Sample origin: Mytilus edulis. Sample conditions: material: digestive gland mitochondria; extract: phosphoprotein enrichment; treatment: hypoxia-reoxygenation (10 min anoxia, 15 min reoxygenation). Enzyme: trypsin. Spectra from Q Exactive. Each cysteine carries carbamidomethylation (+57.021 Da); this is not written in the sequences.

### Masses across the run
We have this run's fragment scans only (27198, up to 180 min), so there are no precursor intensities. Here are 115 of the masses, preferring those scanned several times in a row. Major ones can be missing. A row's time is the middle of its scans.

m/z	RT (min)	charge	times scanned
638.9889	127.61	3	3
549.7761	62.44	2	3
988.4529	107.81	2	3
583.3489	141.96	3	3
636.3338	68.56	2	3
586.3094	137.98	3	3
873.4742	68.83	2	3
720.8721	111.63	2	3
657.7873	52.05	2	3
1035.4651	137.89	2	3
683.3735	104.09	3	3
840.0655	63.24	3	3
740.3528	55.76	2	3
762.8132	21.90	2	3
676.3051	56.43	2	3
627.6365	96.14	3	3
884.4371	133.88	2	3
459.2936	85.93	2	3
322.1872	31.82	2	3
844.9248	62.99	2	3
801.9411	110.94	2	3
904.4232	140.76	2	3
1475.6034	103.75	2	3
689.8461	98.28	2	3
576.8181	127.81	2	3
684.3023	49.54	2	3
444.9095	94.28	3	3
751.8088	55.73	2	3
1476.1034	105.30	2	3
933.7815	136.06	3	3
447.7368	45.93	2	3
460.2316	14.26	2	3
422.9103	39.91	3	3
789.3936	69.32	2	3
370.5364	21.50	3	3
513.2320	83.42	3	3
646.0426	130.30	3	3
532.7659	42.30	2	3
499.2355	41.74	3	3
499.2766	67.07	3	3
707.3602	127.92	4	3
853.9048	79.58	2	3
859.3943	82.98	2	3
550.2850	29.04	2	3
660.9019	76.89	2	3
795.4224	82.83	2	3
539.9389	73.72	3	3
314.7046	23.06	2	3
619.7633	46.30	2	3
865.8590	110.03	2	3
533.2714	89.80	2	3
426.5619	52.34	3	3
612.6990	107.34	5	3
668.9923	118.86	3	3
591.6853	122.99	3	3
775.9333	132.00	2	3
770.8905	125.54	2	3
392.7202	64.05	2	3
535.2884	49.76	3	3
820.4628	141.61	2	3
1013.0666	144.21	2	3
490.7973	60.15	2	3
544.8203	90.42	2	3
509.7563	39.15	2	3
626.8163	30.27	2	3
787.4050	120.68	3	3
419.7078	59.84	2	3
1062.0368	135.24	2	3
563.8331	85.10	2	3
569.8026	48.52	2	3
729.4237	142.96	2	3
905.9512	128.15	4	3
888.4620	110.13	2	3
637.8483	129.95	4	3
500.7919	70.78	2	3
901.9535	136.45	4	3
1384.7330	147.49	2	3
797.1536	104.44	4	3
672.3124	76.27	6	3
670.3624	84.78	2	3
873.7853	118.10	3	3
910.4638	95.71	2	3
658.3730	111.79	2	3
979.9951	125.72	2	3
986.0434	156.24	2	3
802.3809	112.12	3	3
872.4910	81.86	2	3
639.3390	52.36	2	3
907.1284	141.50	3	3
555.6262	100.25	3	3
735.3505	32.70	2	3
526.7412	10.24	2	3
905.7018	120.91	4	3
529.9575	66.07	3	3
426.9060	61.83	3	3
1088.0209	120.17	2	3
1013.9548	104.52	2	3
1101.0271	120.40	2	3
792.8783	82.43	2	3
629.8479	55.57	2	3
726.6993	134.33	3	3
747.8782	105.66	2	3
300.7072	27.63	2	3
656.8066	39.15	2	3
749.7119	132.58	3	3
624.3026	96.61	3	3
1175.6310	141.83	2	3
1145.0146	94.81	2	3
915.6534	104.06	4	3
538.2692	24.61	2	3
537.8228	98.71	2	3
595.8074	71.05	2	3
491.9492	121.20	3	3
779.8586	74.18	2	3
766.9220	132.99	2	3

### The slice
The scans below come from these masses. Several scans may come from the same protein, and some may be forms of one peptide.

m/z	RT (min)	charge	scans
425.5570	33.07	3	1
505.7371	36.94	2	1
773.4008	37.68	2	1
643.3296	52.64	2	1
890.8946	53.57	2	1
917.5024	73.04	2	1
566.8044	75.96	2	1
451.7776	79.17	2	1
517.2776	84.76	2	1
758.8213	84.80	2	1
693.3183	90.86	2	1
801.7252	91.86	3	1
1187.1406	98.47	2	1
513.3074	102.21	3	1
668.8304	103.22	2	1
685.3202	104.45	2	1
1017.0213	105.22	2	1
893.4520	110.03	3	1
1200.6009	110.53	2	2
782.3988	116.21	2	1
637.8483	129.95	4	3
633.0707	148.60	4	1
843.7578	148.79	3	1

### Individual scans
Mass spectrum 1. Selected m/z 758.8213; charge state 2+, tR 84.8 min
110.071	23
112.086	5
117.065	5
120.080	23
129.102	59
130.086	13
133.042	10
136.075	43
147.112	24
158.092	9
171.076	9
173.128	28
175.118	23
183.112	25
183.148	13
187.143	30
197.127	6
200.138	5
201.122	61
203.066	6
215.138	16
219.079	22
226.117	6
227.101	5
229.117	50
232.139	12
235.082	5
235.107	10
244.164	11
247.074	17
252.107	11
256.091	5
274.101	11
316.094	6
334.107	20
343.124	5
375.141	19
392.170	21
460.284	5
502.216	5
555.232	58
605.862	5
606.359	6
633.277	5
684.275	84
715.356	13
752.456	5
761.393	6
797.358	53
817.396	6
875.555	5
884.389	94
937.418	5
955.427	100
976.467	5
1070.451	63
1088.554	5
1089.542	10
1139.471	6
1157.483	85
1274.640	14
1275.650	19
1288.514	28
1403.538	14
Match: LDMSDASIEYCGR [confident]
Protein: oxoglutarate dehydrogenase (succinyl-transferring) (MEDL_47223, A0A8S3TLU8)
Fragment ions:
  955.427 y8
  884.389 y7
  1157.483 y10
  684.275 y5
  1070.451 y9
  201.122 a2
  555.232 y4
  797.358 y6
  229.117 b2
  136.075 Imm-Y
  1288.514 y11
  175.118 y1
  219.079 int(MS)
  392.170 y3
  334.107 int(DMS)
  375.141 y3-NH3
  247.074 int(DM)
  232.139 y2
  274.101 int(SDA)
  133.042 Imm-C(cam)
  158.092 y1-NH3
  316.094 int(DMS-H2O)
  203.066 int(SD)
  1139.471 y10-H2O
  937.418 y8-H2O
  256.091 int(SDA-H2O)
  112.086 Imm-R-NH3

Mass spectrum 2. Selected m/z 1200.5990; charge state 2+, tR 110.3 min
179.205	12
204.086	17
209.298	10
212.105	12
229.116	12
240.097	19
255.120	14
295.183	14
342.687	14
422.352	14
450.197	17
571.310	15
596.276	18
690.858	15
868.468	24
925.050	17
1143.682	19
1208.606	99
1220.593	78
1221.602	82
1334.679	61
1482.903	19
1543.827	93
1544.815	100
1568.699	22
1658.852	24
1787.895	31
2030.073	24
Match: EQLNQENPLLSTVEQ(deam)EETVAK [likely]
Protein: Uncharacterized protein (MEDL_4328, A0A8S3Q444), if the peptide is right
Fragment ions:
  1544.815 y14
  1221.602 y11
  1334.679 y12
  1787.895 y16
  1658.852 y15
  240.097 b2-H2O
  596.276 b5-NH3

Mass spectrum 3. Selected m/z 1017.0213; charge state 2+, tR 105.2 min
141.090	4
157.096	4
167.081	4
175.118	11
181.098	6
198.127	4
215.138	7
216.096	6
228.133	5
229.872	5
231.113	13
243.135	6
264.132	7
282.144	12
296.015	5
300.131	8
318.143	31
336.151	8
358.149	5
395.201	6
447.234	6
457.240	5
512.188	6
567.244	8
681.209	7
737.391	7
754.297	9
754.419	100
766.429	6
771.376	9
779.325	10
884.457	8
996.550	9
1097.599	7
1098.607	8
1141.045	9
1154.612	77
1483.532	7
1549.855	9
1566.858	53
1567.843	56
Match: FTSMPTTIGTLEPPLGNTR [probable]
Protein: Uncharacterized protein (MEDL_4328, A0A8S3Q444)
Fragment ions:
  754.419 y7
  1154.612 y11
  1566.858 y15
  318.143 b3-H2O
  231.113 b2-H2O
  175.118 y1
  996.550 y9
  884.457 y17-NH3++
  336.151 b3
  1098.607 y10 13C
  1097.599 y10
  215.138 int(TI)
  737.391 y7-NH3
  216.096 int(NT)
  243.135 int(LE)
  447.234 y4

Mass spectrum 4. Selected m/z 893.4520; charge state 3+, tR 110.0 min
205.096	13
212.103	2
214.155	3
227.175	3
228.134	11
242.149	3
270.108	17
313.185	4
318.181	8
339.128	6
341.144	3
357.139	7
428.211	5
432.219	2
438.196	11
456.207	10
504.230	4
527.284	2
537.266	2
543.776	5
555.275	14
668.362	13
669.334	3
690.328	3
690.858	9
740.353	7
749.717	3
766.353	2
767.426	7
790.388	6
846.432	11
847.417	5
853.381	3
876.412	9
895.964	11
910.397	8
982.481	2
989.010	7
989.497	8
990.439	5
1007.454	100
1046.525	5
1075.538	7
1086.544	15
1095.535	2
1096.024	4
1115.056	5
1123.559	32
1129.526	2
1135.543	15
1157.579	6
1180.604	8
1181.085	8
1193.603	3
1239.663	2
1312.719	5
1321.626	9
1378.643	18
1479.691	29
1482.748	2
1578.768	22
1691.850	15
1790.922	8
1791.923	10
Match: not identified

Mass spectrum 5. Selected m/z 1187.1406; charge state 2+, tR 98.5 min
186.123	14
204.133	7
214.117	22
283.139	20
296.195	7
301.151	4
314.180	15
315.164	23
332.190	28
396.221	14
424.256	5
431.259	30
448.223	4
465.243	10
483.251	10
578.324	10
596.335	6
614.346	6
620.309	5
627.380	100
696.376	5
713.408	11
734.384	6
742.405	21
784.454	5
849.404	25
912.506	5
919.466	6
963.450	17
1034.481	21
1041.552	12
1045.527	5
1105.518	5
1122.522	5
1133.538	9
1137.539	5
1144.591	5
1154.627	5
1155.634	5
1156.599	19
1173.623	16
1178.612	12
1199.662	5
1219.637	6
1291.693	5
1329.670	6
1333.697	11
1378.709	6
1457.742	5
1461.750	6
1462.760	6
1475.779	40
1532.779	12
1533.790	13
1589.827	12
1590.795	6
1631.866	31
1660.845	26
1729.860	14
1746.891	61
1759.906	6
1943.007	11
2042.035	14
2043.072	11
Match: NVSLSLVANPSHLEAVDPVVQGK [confident]
Protein: oxoglutarate dehydrogenase (succinyl-transferring) (MEDL_47223, A0A8S3TLU8)
Fragment ions:
  627.380 y6
  1746.891 b17
  1475.779 y14
  1631.866 b16
  431.259 y4
  332.190 y3
  1660.845 y16
  315.164 y3-NH3
  214.117 b2
  742.405 y7
  283.139 b3-H2O
  314.180 y3-H2O
  396.221 b4-H2O
  186.123 a2
  1729.860 b17-NH3
  1533.790 b15 13C
  1041.552 y10
  1589.827 y15
  1178.612 precursor-NH3++
  1532.779 b15
  1943.007 b19
  713.408 b7
  483.251 b5-H2O
  204.133 y2
  296.195 int(PVV)
  1462.760 b14 13C
  1461.750 b14
  1759.906 y17
  614.346 b6
  1219.637 b12
  596.335 b6-H2O
  1378.709 y13
  424.256 int(PVVQ)
  1155.634 y11 13C
  1154.627 y11
  784.454 b8
  912.506 y9
  1291.693 y12
  301.151 b3

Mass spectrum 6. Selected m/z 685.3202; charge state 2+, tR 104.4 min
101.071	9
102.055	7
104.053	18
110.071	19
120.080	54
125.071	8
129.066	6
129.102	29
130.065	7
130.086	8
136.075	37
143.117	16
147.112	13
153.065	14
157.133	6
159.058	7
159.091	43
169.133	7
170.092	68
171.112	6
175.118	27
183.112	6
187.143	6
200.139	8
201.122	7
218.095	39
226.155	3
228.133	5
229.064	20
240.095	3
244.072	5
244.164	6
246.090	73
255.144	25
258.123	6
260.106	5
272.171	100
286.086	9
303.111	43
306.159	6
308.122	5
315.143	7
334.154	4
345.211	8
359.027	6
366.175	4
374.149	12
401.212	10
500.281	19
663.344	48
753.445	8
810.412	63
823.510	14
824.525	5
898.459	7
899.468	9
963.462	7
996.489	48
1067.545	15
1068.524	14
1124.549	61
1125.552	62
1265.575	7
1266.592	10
Match: NMGAWFYVEPR [confident]
Protein: oxoglutarate dehydrogenase (succinyl-transferring) (MEDL_47223, A0A8S3TLU8)
Fragment ions:
  272.171 y2
  246.090 b2
  810.412 y6
  1125.552 y9 13C
  1124.549 y9
  120.080 Imm-F
  996.489 y7
  663.344 y5
  303.111 b3
  159.091 Imm-W
  218.095 a2
  136.075 Imm-Y
  175.118 y1
  255.144 y2-NH3
  229.064 b2-NH3
  500.281 y4
  104.053 Imm-M
  374.149 b4
  401.212 y3
  101.071 int(GA-CO)
  286.086 b3-NH3
  315.143 int(GAW)
  102.055 Imm-E
  258.123 int(AW)
  306.159 int(WF-CO)
  129.066 int(GA)
  260.106 int(MGA)
  334.154 int(WF)

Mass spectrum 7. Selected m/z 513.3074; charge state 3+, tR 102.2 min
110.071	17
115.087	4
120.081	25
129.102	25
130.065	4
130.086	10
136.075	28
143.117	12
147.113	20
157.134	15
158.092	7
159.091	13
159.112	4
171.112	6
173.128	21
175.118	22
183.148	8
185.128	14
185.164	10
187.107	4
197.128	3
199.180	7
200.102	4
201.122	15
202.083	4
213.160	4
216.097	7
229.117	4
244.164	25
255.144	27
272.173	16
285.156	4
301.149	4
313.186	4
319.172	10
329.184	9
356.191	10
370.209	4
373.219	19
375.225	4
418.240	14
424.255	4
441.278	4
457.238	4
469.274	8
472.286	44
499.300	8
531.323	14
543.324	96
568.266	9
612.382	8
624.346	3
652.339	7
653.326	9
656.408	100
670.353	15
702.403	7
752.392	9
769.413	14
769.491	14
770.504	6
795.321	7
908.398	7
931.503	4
Match: LAQGVSNVLLAVTPR [confident]
Protein: Uncharacterized protein (MEDL_4328, A0A8S3Q444)
Fragment ions:
  656.408 y6
  543.324 y5
  472.286 y4
  255.144 y2-NH3
  175.118 y1
  173.128 int(VT-CO)
  373.219 y3
  272.173 y2
  670.353 b7
  201.122 int(VT)
  157.134 a2
  769.491 y7
  769.413 b8
  185.128 b2
  143.117 int(AV-CO)
  356.191 y3-NH3
  185.164 int(VL-CO)
  653.326 b7-NH3
  752.392 b8-NH3
  469.274 b5
  652.339 b7-H2O
  158.092 y1-NH3
  171.112 int(AV)
  285.156 int(QGV)
  370.209 b4
  441.278 a5
  159.112 int(VS-CO)
  202.083 int(SN)
  213.160 int(VL)
  301.149 int(VSN)
  313.186 b3
  187.107 int(VS)
  200.102 int(AQ)

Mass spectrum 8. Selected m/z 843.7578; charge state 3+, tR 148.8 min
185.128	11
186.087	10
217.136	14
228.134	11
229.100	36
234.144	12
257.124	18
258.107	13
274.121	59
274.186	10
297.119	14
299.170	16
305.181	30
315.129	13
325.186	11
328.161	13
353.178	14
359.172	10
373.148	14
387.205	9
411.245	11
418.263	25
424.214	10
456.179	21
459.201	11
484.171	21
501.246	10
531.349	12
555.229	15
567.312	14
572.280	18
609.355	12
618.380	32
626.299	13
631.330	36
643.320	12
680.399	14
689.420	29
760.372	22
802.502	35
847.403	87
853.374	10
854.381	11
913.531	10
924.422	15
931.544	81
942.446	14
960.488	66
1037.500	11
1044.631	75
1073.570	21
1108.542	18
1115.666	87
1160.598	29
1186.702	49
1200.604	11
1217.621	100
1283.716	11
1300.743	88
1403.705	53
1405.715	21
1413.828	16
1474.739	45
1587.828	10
Match: QADWALGEALAWGSLLSEGYHVR [confident]
Protein: oxoglutarate dehydrogenase (succinyl-transferring) (MEDL_47223, A0A8S3TLU8)
Fragment ions:
  1217.621 y11
  847.403 y7
  960.488 y8
  1403.705 y12
  1474.739 y13
  631.330 y5
  1160.598 y10
  760.372 y6
  1073.570 y9
  1108.542 b11-H2O
  924.422 b9-H2O
  297.119 b3-H2O
  373.148 int(ADW)
  315.129 b3
  258.107 int(GEA)
  411.245 y3
  1037.500 b10-H2O
  1200.604 y11-NH3
  1587.828 y14
  274.186 y2

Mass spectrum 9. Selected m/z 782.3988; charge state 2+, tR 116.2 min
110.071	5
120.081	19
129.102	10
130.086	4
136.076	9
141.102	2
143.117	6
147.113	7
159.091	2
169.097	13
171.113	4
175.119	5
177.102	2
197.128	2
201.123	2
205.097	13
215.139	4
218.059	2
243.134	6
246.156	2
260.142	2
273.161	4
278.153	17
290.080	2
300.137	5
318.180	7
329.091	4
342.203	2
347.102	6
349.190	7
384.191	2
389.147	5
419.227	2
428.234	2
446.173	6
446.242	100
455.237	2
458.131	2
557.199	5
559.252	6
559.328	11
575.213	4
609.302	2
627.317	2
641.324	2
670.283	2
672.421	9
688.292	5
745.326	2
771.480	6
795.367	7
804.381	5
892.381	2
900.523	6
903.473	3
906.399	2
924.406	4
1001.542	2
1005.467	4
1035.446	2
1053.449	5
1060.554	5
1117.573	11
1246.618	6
Match: FGLEGCEVLIPAMK [confident]
Protein: oxoglutarate dehydrogenase (succinyl-transferring) (MEDL_47223, A0A8S3TLU8)
Fragment ions:
  446.242 y4
  120.081 Imm-F
  278.153 y2
  205.097 b2
  169.097 int(PA)
  1117.573 y10
  559.328 y5
  129.102 y1-H2O
  147.113 y1
  318.180 b3
  349.190 y3
  1246.618 y11
  347.102 int(EGC)
  771.480 y7
  900.523 y8
  243.134 int(LE)
  446.173 int(GCEV)
  143.117 int(GL-CO)
  300.137 int(PAM)
  389.147 int(CEV)
  1060.554 y9
  215.139 int(LE-CO)
  329.091 int(EGC-H2O)
  171.113 int(GL)
  130.086 y1-NH3
  1005.467 b9
  290.080 int(CE)
  342.203 int(EVL)
  177.102 a2
  218.059 int(GC)
  428.234 y4-H2O
  141.102 int(PA-CO)
  260.142 y2-H2O
  892.381 b8

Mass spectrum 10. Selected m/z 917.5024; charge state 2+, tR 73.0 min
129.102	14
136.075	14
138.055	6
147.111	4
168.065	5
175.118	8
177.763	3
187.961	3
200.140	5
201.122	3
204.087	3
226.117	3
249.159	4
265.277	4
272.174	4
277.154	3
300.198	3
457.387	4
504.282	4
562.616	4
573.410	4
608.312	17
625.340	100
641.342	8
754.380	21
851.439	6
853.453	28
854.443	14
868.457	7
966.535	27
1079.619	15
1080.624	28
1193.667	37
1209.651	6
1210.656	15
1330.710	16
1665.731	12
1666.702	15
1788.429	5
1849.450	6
Match: LKDFHNLLVEPPQQR [confident]
Protein: Uncharacterized protein (MEDL_4328, A0A8S3Q444)
Fragment ions:
  625.340 y5
  1193.667 y10
  853.453 y7
  1080.624 b9
  966.535 y8
  754.380 y6
  608.312 y5-NH3
  1330.710 y11
  1079.619 y9
  175.118 y1
  641.342 b5
  868.457 b7
  1209.651 b10
  851.439 b7-NH3
  504.282 b4
  226.117 int(PQ)

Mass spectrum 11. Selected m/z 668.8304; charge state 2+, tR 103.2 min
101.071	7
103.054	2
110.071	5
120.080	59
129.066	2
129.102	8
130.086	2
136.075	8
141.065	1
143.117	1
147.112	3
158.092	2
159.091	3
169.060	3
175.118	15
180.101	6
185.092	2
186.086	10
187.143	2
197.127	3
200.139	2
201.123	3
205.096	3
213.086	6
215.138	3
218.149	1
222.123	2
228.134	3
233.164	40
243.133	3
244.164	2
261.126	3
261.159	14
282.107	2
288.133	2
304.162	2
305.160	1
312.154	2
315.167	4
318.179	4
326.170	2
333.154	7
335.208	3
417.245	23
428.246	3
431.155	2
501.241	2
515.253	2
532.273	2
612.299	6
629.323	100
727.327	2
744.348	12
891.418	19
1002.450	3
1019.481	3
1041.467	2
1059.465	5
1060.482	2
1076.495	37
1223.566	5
Match: LFGQFDPDLER [confident]
Protein: oxoglutarate dehydrogenase (succinyl-transferring) (MEDL_47223, A0A8S3TLU8)
Fragment ions:
  629.323 y5
  120.080 Imm-F
  233.164 a2
  1076.495 y9
  417.245 y3
  891.418 y7
  175.118 y1
  261.159 b2
  744.348 y6
  186.086 int(GQ)
  101.071 Imm-Q
  333.154 int(FGQ)
  213.086 int(DP)
  1223.566 y10
  1059.465 y9-NH3
  315.167 y5++
  318.179 b3
  215.138 int(LE-CO)
  1019.481 y8
  205.096 int(FG)
  243.133 int(LE)
  1002.450 y8-NH3
  532.273 y4
  304.162 y2
  326.170 int(PDL)
  185.092 int(DP-CO)
  158.092 y1-NH3
  501.241 y8-H2O++
  727.327 y6-NH3

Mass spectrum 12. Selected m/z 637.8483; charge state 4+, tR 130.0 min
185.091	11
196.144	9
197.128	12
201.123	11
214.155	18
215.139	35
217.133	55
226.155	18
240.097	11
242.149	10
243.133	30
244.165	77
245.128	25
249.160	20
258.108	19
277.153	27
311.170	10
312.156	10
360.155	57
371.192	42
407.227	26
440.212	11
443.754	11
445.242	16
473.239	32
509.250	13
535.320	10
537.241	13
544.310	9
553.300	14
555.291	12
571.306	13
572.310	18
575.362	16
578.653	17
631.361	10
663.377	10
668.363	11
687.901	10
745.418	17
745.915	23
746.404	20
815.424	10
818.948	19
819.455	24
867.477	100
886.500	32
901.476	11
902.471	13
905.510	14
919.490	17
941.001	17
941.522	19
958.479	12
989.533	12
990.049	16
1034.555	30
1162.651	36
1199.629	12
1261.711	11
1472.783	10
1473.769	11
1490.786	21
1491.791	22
Match: IEQISPFPFDLVKEEIQKYPK [confident]
Protein: oxoglutarate dehydrogenase (succinyl-transferring) (MEDL_47223, A0A8S3TLU8)
Fragment ions:
  867.477 y14++
  244.165 y2
  360.155 int(PFD)
  217.133 int(PF-CO)
  371.192 b3
  1162.651 y9
  215.139 a2
  473.239 int(PFDL)
  1034.555 y8
  243.133 b2
  407.227 y3
  245.128 int(PF)
  819.455 y13++ 13C
  745.915 y12++ 13C
  258.108 int(EQ)
  818.948 y13++
  226.155 y2-H2O
  214.155 int(QI-CO)
  572.310 int(PFDLV)
  578.653 y14+++
  941.001 y15++
  745.418 y12++
  445.242 int(ISPF)
  905.510 y7
  553.300 b5-H2O
  571.306 b5
  989.533 y16++
  201.123 int(IS)
  1261.711 y10
  668.363 b6
  185.091 int(SP)
  240.097 int(EQ-H2O)
  1472.783 y12-NH3
  631.361 y10++
  663.377 y5
  815.424 b7
  687.901 y11++
  535.320 y4
  242.149 int(QI)

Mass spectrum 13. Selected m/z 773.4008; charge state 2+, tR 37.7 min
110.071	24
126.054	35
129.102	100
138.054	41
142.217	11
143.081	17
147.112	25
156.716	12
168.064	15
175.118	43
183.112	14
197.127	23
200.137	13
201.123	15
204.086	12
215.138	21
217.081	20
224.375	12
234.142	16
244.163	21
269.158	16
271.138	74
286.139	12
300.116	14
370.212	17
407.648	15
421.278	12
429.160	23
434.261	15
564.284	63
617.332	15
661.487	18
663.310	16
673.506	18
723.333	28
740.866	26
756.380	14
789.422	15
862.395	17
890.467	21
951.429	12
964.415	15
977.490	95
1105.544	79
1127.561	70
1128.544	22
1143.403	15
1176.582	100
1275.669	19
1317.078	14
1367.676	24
Match: AAQVAQSTATAAATAGR [confident]
Protein: Casein kinase I isoform alpha (MEDL_3111, A0A8S3PUL9)
Fragment ions:
  1176.582 y13
  977.490 y11
  1105.544 y12
  271.138 b3
  175.118 y1
  890.467 y10
  1275.669 y14
  370.212 b4
  143.081 b2
  789.422 y9
  617.332 y7

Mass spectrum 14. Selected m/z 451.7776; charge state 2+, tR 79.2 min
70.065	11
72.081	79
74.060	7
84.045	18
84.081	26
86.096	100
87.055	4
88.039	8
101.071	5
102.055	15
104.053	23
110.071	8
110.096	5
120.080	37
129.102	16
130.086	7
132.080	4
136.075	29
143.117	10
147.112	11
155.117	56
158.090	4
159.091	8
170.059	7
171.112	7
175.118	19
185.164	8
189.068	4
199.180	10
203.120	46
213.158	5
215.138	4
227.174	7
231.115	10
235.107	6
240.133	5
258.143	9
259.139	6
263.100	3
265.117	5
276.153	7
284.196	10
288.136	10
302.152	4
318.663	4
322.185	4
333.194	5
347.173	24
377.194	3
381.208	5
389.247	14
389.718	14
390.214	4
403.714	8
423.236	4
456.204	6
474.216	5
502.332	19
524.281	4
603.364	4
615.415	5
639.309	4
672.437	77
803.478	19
Match: VMGLLITR [confident]
Protein: Uncharacterized protein (MEDL_4328, A0A8S3Q444)
Fragment ions:
  86.096 Imm-L/I
  72.081 Imm-V
  672.437 y6
  203.120 a2
  104.053 Imm-M
  803.478 y7
  502.332 y4
  175.118 y1
  389.247 y3
  288.136 b3
  143.117 int(GL-CO)
  199.180 int(LL-CO)
  231.115 b2
  284.196 int(GLL)
  74.060 Imm-T
  171.112 int(GL)
  227.174 int(LL)
  259.139 y2-NH3
  615.415 y5
  158.090 y1-NH3
  302.152 int(MGL)
  215.138 int(IT)
  189.068 int(MG)

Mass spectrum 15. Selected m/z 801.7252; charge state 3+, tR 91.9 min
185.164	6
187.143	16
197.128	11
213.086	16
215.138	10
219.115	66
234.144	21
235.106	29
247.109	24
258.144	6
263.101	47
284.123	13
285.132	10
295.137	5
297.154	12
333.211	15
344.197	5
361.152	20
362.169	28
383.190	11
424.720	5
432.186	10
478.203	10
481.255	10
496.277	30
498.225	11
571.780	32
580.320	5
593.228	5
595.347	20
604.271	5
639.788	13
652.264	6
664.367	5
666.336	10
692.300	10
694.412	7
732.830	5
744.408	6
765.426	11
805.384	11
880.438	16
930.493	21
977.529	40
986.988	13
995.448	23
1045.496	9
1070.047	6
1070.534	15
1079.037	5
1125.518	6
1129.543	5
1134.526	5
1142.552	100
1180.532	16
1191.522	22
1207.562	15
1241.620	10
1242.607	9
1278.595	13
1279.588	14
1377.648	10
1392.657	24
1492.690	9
Match: M(ox)VNAPVFHVNADDPDAVVYVSK [confident]
Protein: oxoglutarate dehydrogenase (succinyl-transferring) (MEDL_47223, A0A8S3TLU8)
Fragment ions:
  219.115 a2
  977.529 y9
  496.277 y4
  247.109 b2
  1392.657 y13
  234.144 y2
  361.152 b3
  595.347 y5
  1207.562 y11
  333.211 y3
  1070.534 y20-NH3++
  284.123 int(PDA)
  297.154 b3-CH4SO
  383.190 int(PDAV)
  481.255 int(PVFH)
  432.186 b4
  694.412 y6
  344.197 int(PVF)
  580.320 int(PVFHV)
  1079.037 y20++

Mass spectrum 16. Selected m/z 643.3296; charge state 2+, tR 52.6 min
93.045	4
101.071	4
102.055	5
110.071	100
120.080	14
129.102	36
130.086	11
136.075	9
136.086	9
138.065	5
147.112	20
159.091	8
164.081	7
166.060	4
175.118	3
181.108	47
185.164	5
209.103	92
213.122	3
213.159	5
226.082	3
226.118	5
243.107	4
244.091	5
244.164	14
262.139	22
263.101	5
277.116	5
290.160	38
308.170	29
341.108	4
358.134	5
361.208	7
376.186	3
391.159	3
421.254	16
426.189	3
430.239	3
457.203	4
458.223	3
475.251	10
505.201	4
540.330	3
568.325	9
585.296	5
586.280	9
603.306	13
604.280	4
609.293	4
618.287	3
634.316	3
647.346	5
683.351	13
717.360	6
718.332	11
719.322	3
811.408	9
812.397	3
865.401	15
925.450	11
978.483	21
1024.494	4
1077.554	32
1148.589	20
Match: HAVLFDQNVDK [confident]
Protein: oxoglutarate dehydrogenase (succinyl-transferring) (MEDL_47223, A0A8S3TLU8)
Fragment ions:
  110.071 Imm-H
  209.103 b2
  181.108 a2
  290.160 b3-H2O
  129.102 y1-H2O
  1077.554 y9
  308.170 b3
  262.139 y2
  978.483 y8
  147.112 y1
  1148.589 y10
  421.254 b4
  865.401 y7
  120.080 Imm-F
  603.306 y5
  683.351 b6
  130.086 y1-NH3
  718.332 y6
  925.450 b8
  475.251 y4
  568.325 b5
  811.408 b7
  586.280 y5-NH3
  361.208 y3
  185.164 int(VL-CO)
  244.091 int(DQ)
  585.296 y5-H2O
  358.134 int(DQN)
  213.159 int(VL)
  263.101 int(FD)
  243.107 int(QN)
  101.071 Imm-Q
  505.201 int(FDQN)
  457.203 int(DQNV)
  376.186 int(LFD)
  540.330 a5
  391.159 int(FDQ)
  458.223 y4-NH3

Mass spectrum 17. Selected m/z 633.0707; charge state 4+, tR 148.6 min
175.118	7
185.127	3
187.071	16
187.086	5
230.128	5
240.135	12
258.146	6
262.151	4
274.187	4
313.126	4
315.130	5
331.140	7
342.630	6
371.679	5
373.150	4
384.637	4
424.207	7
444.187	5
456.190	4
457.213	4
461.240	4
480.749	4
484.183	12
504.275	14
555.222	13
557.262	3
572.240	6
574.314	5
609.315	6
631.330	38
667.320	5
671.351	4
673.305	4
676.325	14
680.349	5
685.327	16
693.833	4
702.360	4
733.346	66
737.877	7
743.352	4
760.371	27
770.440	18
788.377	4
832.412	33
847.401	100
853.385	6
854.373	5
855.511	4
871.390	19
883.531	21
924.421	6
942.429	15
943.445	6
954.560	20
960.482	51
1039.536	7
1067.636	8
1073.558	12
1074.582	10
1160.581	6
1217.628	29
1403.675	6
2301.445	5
The same neutral mass as scan 8, in a different charge state and at about the same time. Shared peaks include scan 8's b3, y2, y5, y6, y7, y8, y9 and y11.
Match: QADWALGEALAWGSLLSEGYHVR [confident]
Protein: oxoglutarate dehydrogenase (succinyl-transferring) (MEDL_47223, A0A8S3TLU8)
Fragment ions:
  847.401 y7
  960.482 y8
  631.330 y5
  1217.628 y11
  760.371 y6
  871.390 b8
  187.071 int(AD)
  685.327 b6
  942.429 b9
  555.222 b5-NH3
  1073.558 y9
  240.135 int(GSL-H2O)
  484.183 b4-NH3
  175.118 y1
  737.877 y13++
  424.207 y7++
  331.140 int(WGS)
  924.421 b9-H2O
  572.240 b5
  853.385 b8-H2O
  258.146 int(GSL)
  943.445 y8-NH3
  609.315 y11++
  315.130 b3
  444.187 int(ADWA)
  854.373 b8-NH3
  574.314 y4
  371.679 y6-H2O++
  667.320 b6-H2O
  702.360 y12++
  480.749 y8++
  274.187 y2
  693.833 y12-NH3++
  313.126 int(WGS-H2O)
  373.150 int(ADW)
  743.352 y6-NH3
  185.127 int(AL)

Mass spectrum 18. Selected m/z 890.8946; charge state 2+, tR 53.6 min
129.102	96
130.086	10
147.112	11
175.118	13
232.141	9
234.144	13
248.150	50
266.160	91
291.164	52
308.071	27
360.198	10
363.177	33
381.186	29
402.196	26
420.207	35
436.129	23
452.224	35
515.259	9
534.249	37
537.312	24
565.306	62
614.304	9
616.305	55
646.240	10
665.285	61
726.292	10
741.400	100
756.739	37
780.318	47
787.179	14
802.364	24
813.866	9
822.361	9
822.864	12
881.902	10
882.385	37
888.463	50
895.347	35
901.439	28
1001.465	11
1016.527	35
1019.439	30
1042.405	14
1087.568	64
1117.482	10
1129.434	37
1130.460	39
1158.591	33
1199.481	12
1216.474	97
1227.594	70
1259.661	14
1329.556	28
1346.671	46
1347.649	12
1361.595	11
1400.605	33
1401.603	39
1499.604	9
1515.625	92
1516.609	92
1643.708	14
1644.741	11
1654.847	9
Match: HKDAISSFDDMNEGSK [confident]
Protein: oxoglutarate dehydrogenase (succinyl-transferring) (MEDL_47223, A0A8S3TLU8)
Fragment ions:
  1216.474 y11
  129.102 y1-H2O
  1515.625 y14
  266.160 b2
  565.306 b5
  665.285 y6
  291.164 y3
  248.150 b2-H2O
  780.318 y7
  1401.603 y13 13C
  882.385 precursor-NH3++
  534.249 y5
  1129.434 y10
  452.224 b4
  420.207 y4
  895.347 y8
  1400.605 y13
  363.177 b3-H2O
  381.186 b3
  1329.556 y12
  402.196 y4-H2O
  537.312 a5
  1042.405 y9
  1643.708 y15
  234.144 y2
  822.864 y15++ 13C
  147.112 y1
  1001.465 b9
  130.086 y1-NH3
  822.361 y15++

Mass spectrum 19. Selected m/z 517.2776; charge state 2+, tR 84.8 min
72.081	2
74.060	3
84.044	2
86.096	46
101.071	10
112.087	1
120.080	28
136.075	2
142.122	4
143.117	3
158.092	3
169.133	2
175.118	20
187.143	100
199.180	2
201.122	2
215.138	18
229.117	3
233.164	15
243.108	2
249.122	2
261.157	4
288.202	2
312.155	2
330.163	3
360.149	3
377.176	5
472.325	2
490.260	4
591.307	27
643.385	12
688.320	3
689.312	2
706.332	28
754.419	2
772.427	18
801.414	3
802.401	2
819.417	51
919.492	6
Match: TIIDTLSDR [confident]
Protein: oxoglutarate dehydrogenase (succinyl-transferring) (MEDL_47223, A0A8S3TLU8)
Fragment ions:
  187.143 a2
  819.417 y7
  86.096 Imm-L/I
  706.332 y6
  591.307 y5
  175.118 y1
  215.138 b2
  377.176 y3
  490.260 y4
  330.163 int(IDT)
  688.320 y6-H2O
  360.149 y3-NH3
  74.060 a1
  801.414 y7-H2O
  158.092 y1-NH3
  229.117 int(ID)
  201.122 int(LS)
  312.155 int(IDT-H2O)
  689.312 y6-NH3
  112.087 Imm-R-NH3

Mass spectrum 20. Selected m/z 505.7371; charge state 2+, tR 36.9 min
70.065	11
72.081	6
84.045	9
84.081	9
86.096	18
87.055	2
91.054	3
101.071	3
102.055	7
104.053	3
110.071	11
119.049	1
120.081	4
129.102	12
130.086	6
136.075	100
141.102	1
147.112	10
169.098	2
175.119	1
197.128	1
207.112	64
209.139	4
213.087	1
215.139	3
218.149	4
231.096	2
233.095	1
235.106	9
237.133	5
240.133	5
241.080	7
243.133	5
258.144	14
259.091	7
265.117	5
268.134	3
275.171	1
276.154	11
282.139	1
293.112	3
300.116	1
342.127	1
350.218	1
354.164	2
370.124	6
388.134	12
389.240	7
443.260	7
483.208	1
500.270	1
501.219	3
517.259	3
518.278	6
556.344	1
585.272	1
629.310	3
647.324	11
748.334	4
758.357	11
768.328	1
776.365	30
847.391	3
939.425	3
Match: AYEEEIEK [confident]
Protein: oxoglutarate dehydrogenase (succinyl-transferring) (MEDL_47223, A0A8S3TLU8)
Fragment ions:
  136.075 Imm-Y
  207.112 a2
  776.365 y6
  86.096 Imm-L/I
  258.144 y2-H2O
  388.134 int(EEE)
  129.102 y1-H2O
  647.324 y5
  276.154 y2
  758.357 y6-H2O
  147.112 y1
  84.081 Imm-K-NH3
  235.106 b2
  84.045 Imm-E-H2O
  259.091 int(EE)
  241.080 int(EE-H2O)
  102.055 Imm-E
  389.240 y3
  518.278 y4
  370.124 int(EEE-H2O)
  130.086 y1-NH3
  265.117 int(YE-CO)
  243.133 int(EI)
  501.219 int(EEEI)
  629.310 y5-H2O
  293.112 int(YE)
  215.139 int(EI-CO)
  939.425 y7
  231.096 int(EE-CO)
  500.270 y4-H2O

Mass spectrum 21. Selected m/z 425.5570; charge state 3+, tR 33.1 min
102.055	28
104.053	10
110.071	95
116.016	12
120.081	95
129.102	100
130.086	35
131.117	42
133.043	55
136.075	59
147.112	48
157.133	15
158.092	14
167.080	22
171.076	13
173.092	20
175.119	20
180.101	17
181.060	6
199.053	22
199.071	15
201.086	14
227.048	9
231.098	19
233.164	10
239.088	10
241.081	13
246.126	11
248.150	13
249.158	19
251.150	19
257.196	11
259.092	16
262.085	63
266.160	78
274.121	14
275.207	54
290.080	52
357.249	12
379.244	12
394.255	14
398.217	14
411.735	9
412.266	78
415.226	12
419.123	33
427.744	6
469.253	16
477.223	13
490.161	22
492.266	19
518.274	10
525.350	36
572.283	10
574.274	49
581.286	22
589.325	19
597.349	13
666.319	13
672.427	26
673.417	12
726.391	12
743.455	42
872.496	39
Match: ICEEAFIHKK [confident]
Protein: oxoglutarate dehydrogenase (succinyl-transferring) (MEDL_47223, A0A8S3TLU8)
Fragment ions:
  129.102 y1-H2O
  110.071 Imm-H
  120.081 Imm-F
  412.266 y3
  133.043 Imm-C(cam)
  275.207 y2
  147.112 y1
  743.455 y6
  872.496 y7
  525.350 y4
  130.086 y1-NH3
  419.123 int(CEE)
  102.055 Imm-E
  490.161 int(CEEA)
  581.286 y9++
  492.266 y8-H2O++
  469.253 int(AFIH)
  274.121 b2
  398.217 int(FIH)
  394.255 y3-H2O
  379.244 int(IHK)
  257.196 y2-H2O
  246.126 a2
  572.283 y9-H2O++
  427.744 y7-H2O++

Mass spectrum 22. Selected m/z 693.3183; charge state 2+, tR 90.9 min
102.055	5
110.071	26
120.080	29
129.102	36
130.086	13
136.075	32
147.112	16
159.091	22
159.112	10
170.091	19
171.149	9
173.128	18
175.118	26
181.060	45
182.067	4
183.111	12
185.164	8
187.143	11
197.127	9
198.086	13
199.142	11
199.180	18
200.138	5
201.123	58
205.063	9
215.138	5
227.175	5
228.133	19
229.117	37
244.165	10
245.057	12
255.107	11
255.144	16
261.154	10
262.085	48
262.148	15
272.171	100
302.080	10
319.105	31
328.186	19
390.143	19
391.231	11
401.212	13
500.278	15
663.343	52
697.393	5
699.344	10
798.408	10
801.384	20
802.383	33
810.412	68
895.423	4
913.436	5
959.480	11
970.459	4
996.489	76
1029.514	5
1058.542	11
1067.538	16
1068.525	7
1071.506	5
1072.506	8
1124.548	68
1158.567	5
Against scan 6, this peptide measures about 16.00 Da heavier. The peaks in common include that scan's y1, y2, y3, y4, y5, y6, y7 and y9. Shifted by that mass: scan 6's b2 to 262.085, b3 to 319.105, b4 to 390.143.
Match: NM(ox)GAWFYVEPR [confident]
Protein: oxoglutarate dehydrogenase (succinyl-transferring) (MEDL_47223, A0A8S3TLU8)
Fragment ions:
  272.171 y2
  996.489 y7
  1124.548 y9
  810.412 y6
  201.123 int(VE-CO)
  663.343 y5
  262.085 b2
  229.117 int(VE)
  136.075 Imm-Y
  319.105 b3
  120.080 Imm-F
  175.118 y1
  159.091 Imm-W
  390.143 b4
  255.144 y2-NH3
  500.278 y4
  401.212 y3
  198.086 b2-CH4SO
  245.057 b2-NH3
  255.107 b3-CH4SO
  302.080 b3-NH3
  205.063 int(M(ox)G)
  102.055 Imm-E

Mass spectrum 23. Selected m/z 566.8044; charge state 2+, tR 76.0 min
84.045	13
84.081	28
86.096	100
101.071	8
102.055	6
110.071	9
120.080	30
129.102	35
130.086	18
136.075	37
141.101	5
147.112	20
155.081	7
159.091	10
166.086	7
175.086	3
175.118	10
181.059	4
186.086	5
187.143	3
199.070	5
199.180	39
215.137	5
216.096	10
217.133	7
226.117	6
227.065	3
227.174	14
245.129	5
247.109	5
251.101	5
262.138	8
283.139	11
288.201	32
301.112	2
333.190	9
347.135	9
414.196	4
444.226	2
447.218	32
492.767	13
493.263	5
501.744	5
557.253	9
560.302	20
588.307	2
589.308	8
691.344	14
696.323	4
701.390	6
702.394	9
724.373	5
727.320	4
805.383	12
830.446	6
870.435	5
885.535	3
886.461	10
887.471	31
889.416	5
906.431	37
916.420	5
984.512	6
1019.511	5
Match: LLTNMLGQDK [confident]
Protein: Uncharacterized protein (MEDL_4328, A0A8S3Q444)
Fragment ions:
  86.096 Imm-L/I
  199.180 a2
  906.431 y8
  129.102 y1-H2O
  447.218 y4
  84.081 Imm-K-NH3
  560.302 y5
  147.112 y1
  130.086 y1-NH3
  691.344 y6
  227.174 b2
  84.045 Imm-Q-NH3
  805.383 y7
  216.096 int(TN)
  347.135 int(TNM)
  262.138 y2
  101.071 Imm-Q
  245.129 int(ML)
  186.086 int(GQ)
  1019.511 y9
  501.744 y9-NH3++
  215.137 int(LT)
  414.196 int(LGQD)
  187.143 int(LT-CO)
  301.112 int(GQD)

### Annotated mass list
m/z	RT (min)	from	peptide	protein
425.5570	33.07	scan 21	ICEEAFIHKK	oxoglutarate dehydrogenase (succinyl-transferring) (A0A8S3TLU8)
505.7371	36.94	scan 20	AYEEEIEK	oxoglutarate dehydrogenase (succinyl-transferring) (A0A8S3TLU8)
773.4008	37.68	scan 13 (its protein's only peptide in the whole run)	AAQVAQSTATAAATAGR	Casein kinase I isoform alpha (A0A8S3PUL9) (rests on one peptide)
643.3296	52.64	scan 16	HAVLFDQNVDK	oxoglutarate dehydrogenase (succinyl-transferring) (A0A8S3TLU8)
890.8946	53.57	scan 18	HKDAISSFDDMNEGSK	oxoglutarate dehydrogenase (succinyl-transferring) (A0A8S3TLU8)
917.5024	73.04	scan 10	LKDFHNLLVEPPQQR	Uncharacterized protein (A0A8S3Q444)
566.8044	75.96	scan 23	LLTNMLGQDK	Uncharacterized protein (A0A8S3Q444)
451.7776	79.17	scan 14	VMGLLITR	Uncharacterized protein (A0A8S3Q444)
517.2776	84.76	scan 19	TIIDTLSDR	oxoglutarate dehydrogenase (succinyl-transferring) (A0A8S3TLU8)
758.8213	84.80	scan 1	LDMSDASIEYCGR	oxoglutarate dehydrogenase (succinyl-transferring) (A0A8S3TLU8)
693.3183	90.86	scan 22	NM(ox)GAWFYVEPR	oxoglutarate dehydrogenase (succinyl-transferring) (A0A8S3TLU8)
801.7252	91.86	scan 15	M(ox)VNAPVFHVNADDPDAVVYVSK	oxoglutarate dehydrogenase (succinyl-transferring) (A0A8S3TLU8)
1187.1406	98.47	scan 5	NVSLSLVANPSHLEAVDPVVQGK	oxoglutarate dehydrogenase (succinyl-transferring) (A0A8S3TLU8)
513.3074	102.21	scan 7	LAQGVSNVLLAVTPR	Uncharacterized protein (A0A8S3Q444)
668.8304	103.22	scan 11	LFGQFDPDLER	oxoglutarate dehydrogenase (succinyl-transferring) (A0A8S3TLU8)
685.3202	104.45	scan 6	NMGAWFYVEPR	oxoglutarate dehydrogenase (succinyl-transferring) (A0A8S3TLU8)
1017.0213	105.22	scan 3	FTSMPTTIGTLEPPLGNTR	Uncharacterized protein (A0A8S3Q444)
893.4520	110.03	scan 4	no label	-
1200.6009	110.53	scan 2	EQLNQENPLLSTVEQ(deam)EETVAK (uncertain)	Uncharacterized protein (A0A8S3Q444), if the peptide is right
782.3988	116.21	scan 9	FGLEGCEVLIPAMK	oxoglutarate dehydrogenase (succinyl-transferring) (A0A8S3TLU8)
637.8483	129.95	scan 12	IEQISPFPFDLVKEEIQKYPK	oxoglutarate dehydrogenase (succinyl-transferring) (A0A8S3TLU8)
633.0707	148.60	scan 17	QADWALGEALAWGSLLSEGYHVR	oxoglutarate dehydrogenase (succinyl-transferring) (A0A8S3TLU8)
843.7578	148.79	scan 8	QADWALGEALAWGSLLSEGYHVR	oxoglutarate dehydrogenase (succinyl-transferring) (A0A8S3TLU8)

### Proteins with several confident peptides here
- Scans 1, 5, 6, 8, 9, 11, 12, 15, 16, 17, 18, 19, 20, 21 and 22: 13 peptides of oxoglutarate dehydrogenase (succinyl-transferring) (MEDL_47223, A0A8S3TLU8). These scans cover residues 32-54, 83-93, 119-141, 221-242, 308-315, 319-328, 403-425, 440-450, 617-632, 682-702, 714-724 and 732-744 of its 774 residues.
- Scans 3, 7, 10, 14 and 23: 5 peptides of Uncharacterized protein (MEDL_4328, A0A8S3Q444). These scans cover residues 92-99, 210-219 and 257-305 of its 612 residues. Scan 2 may belong here too.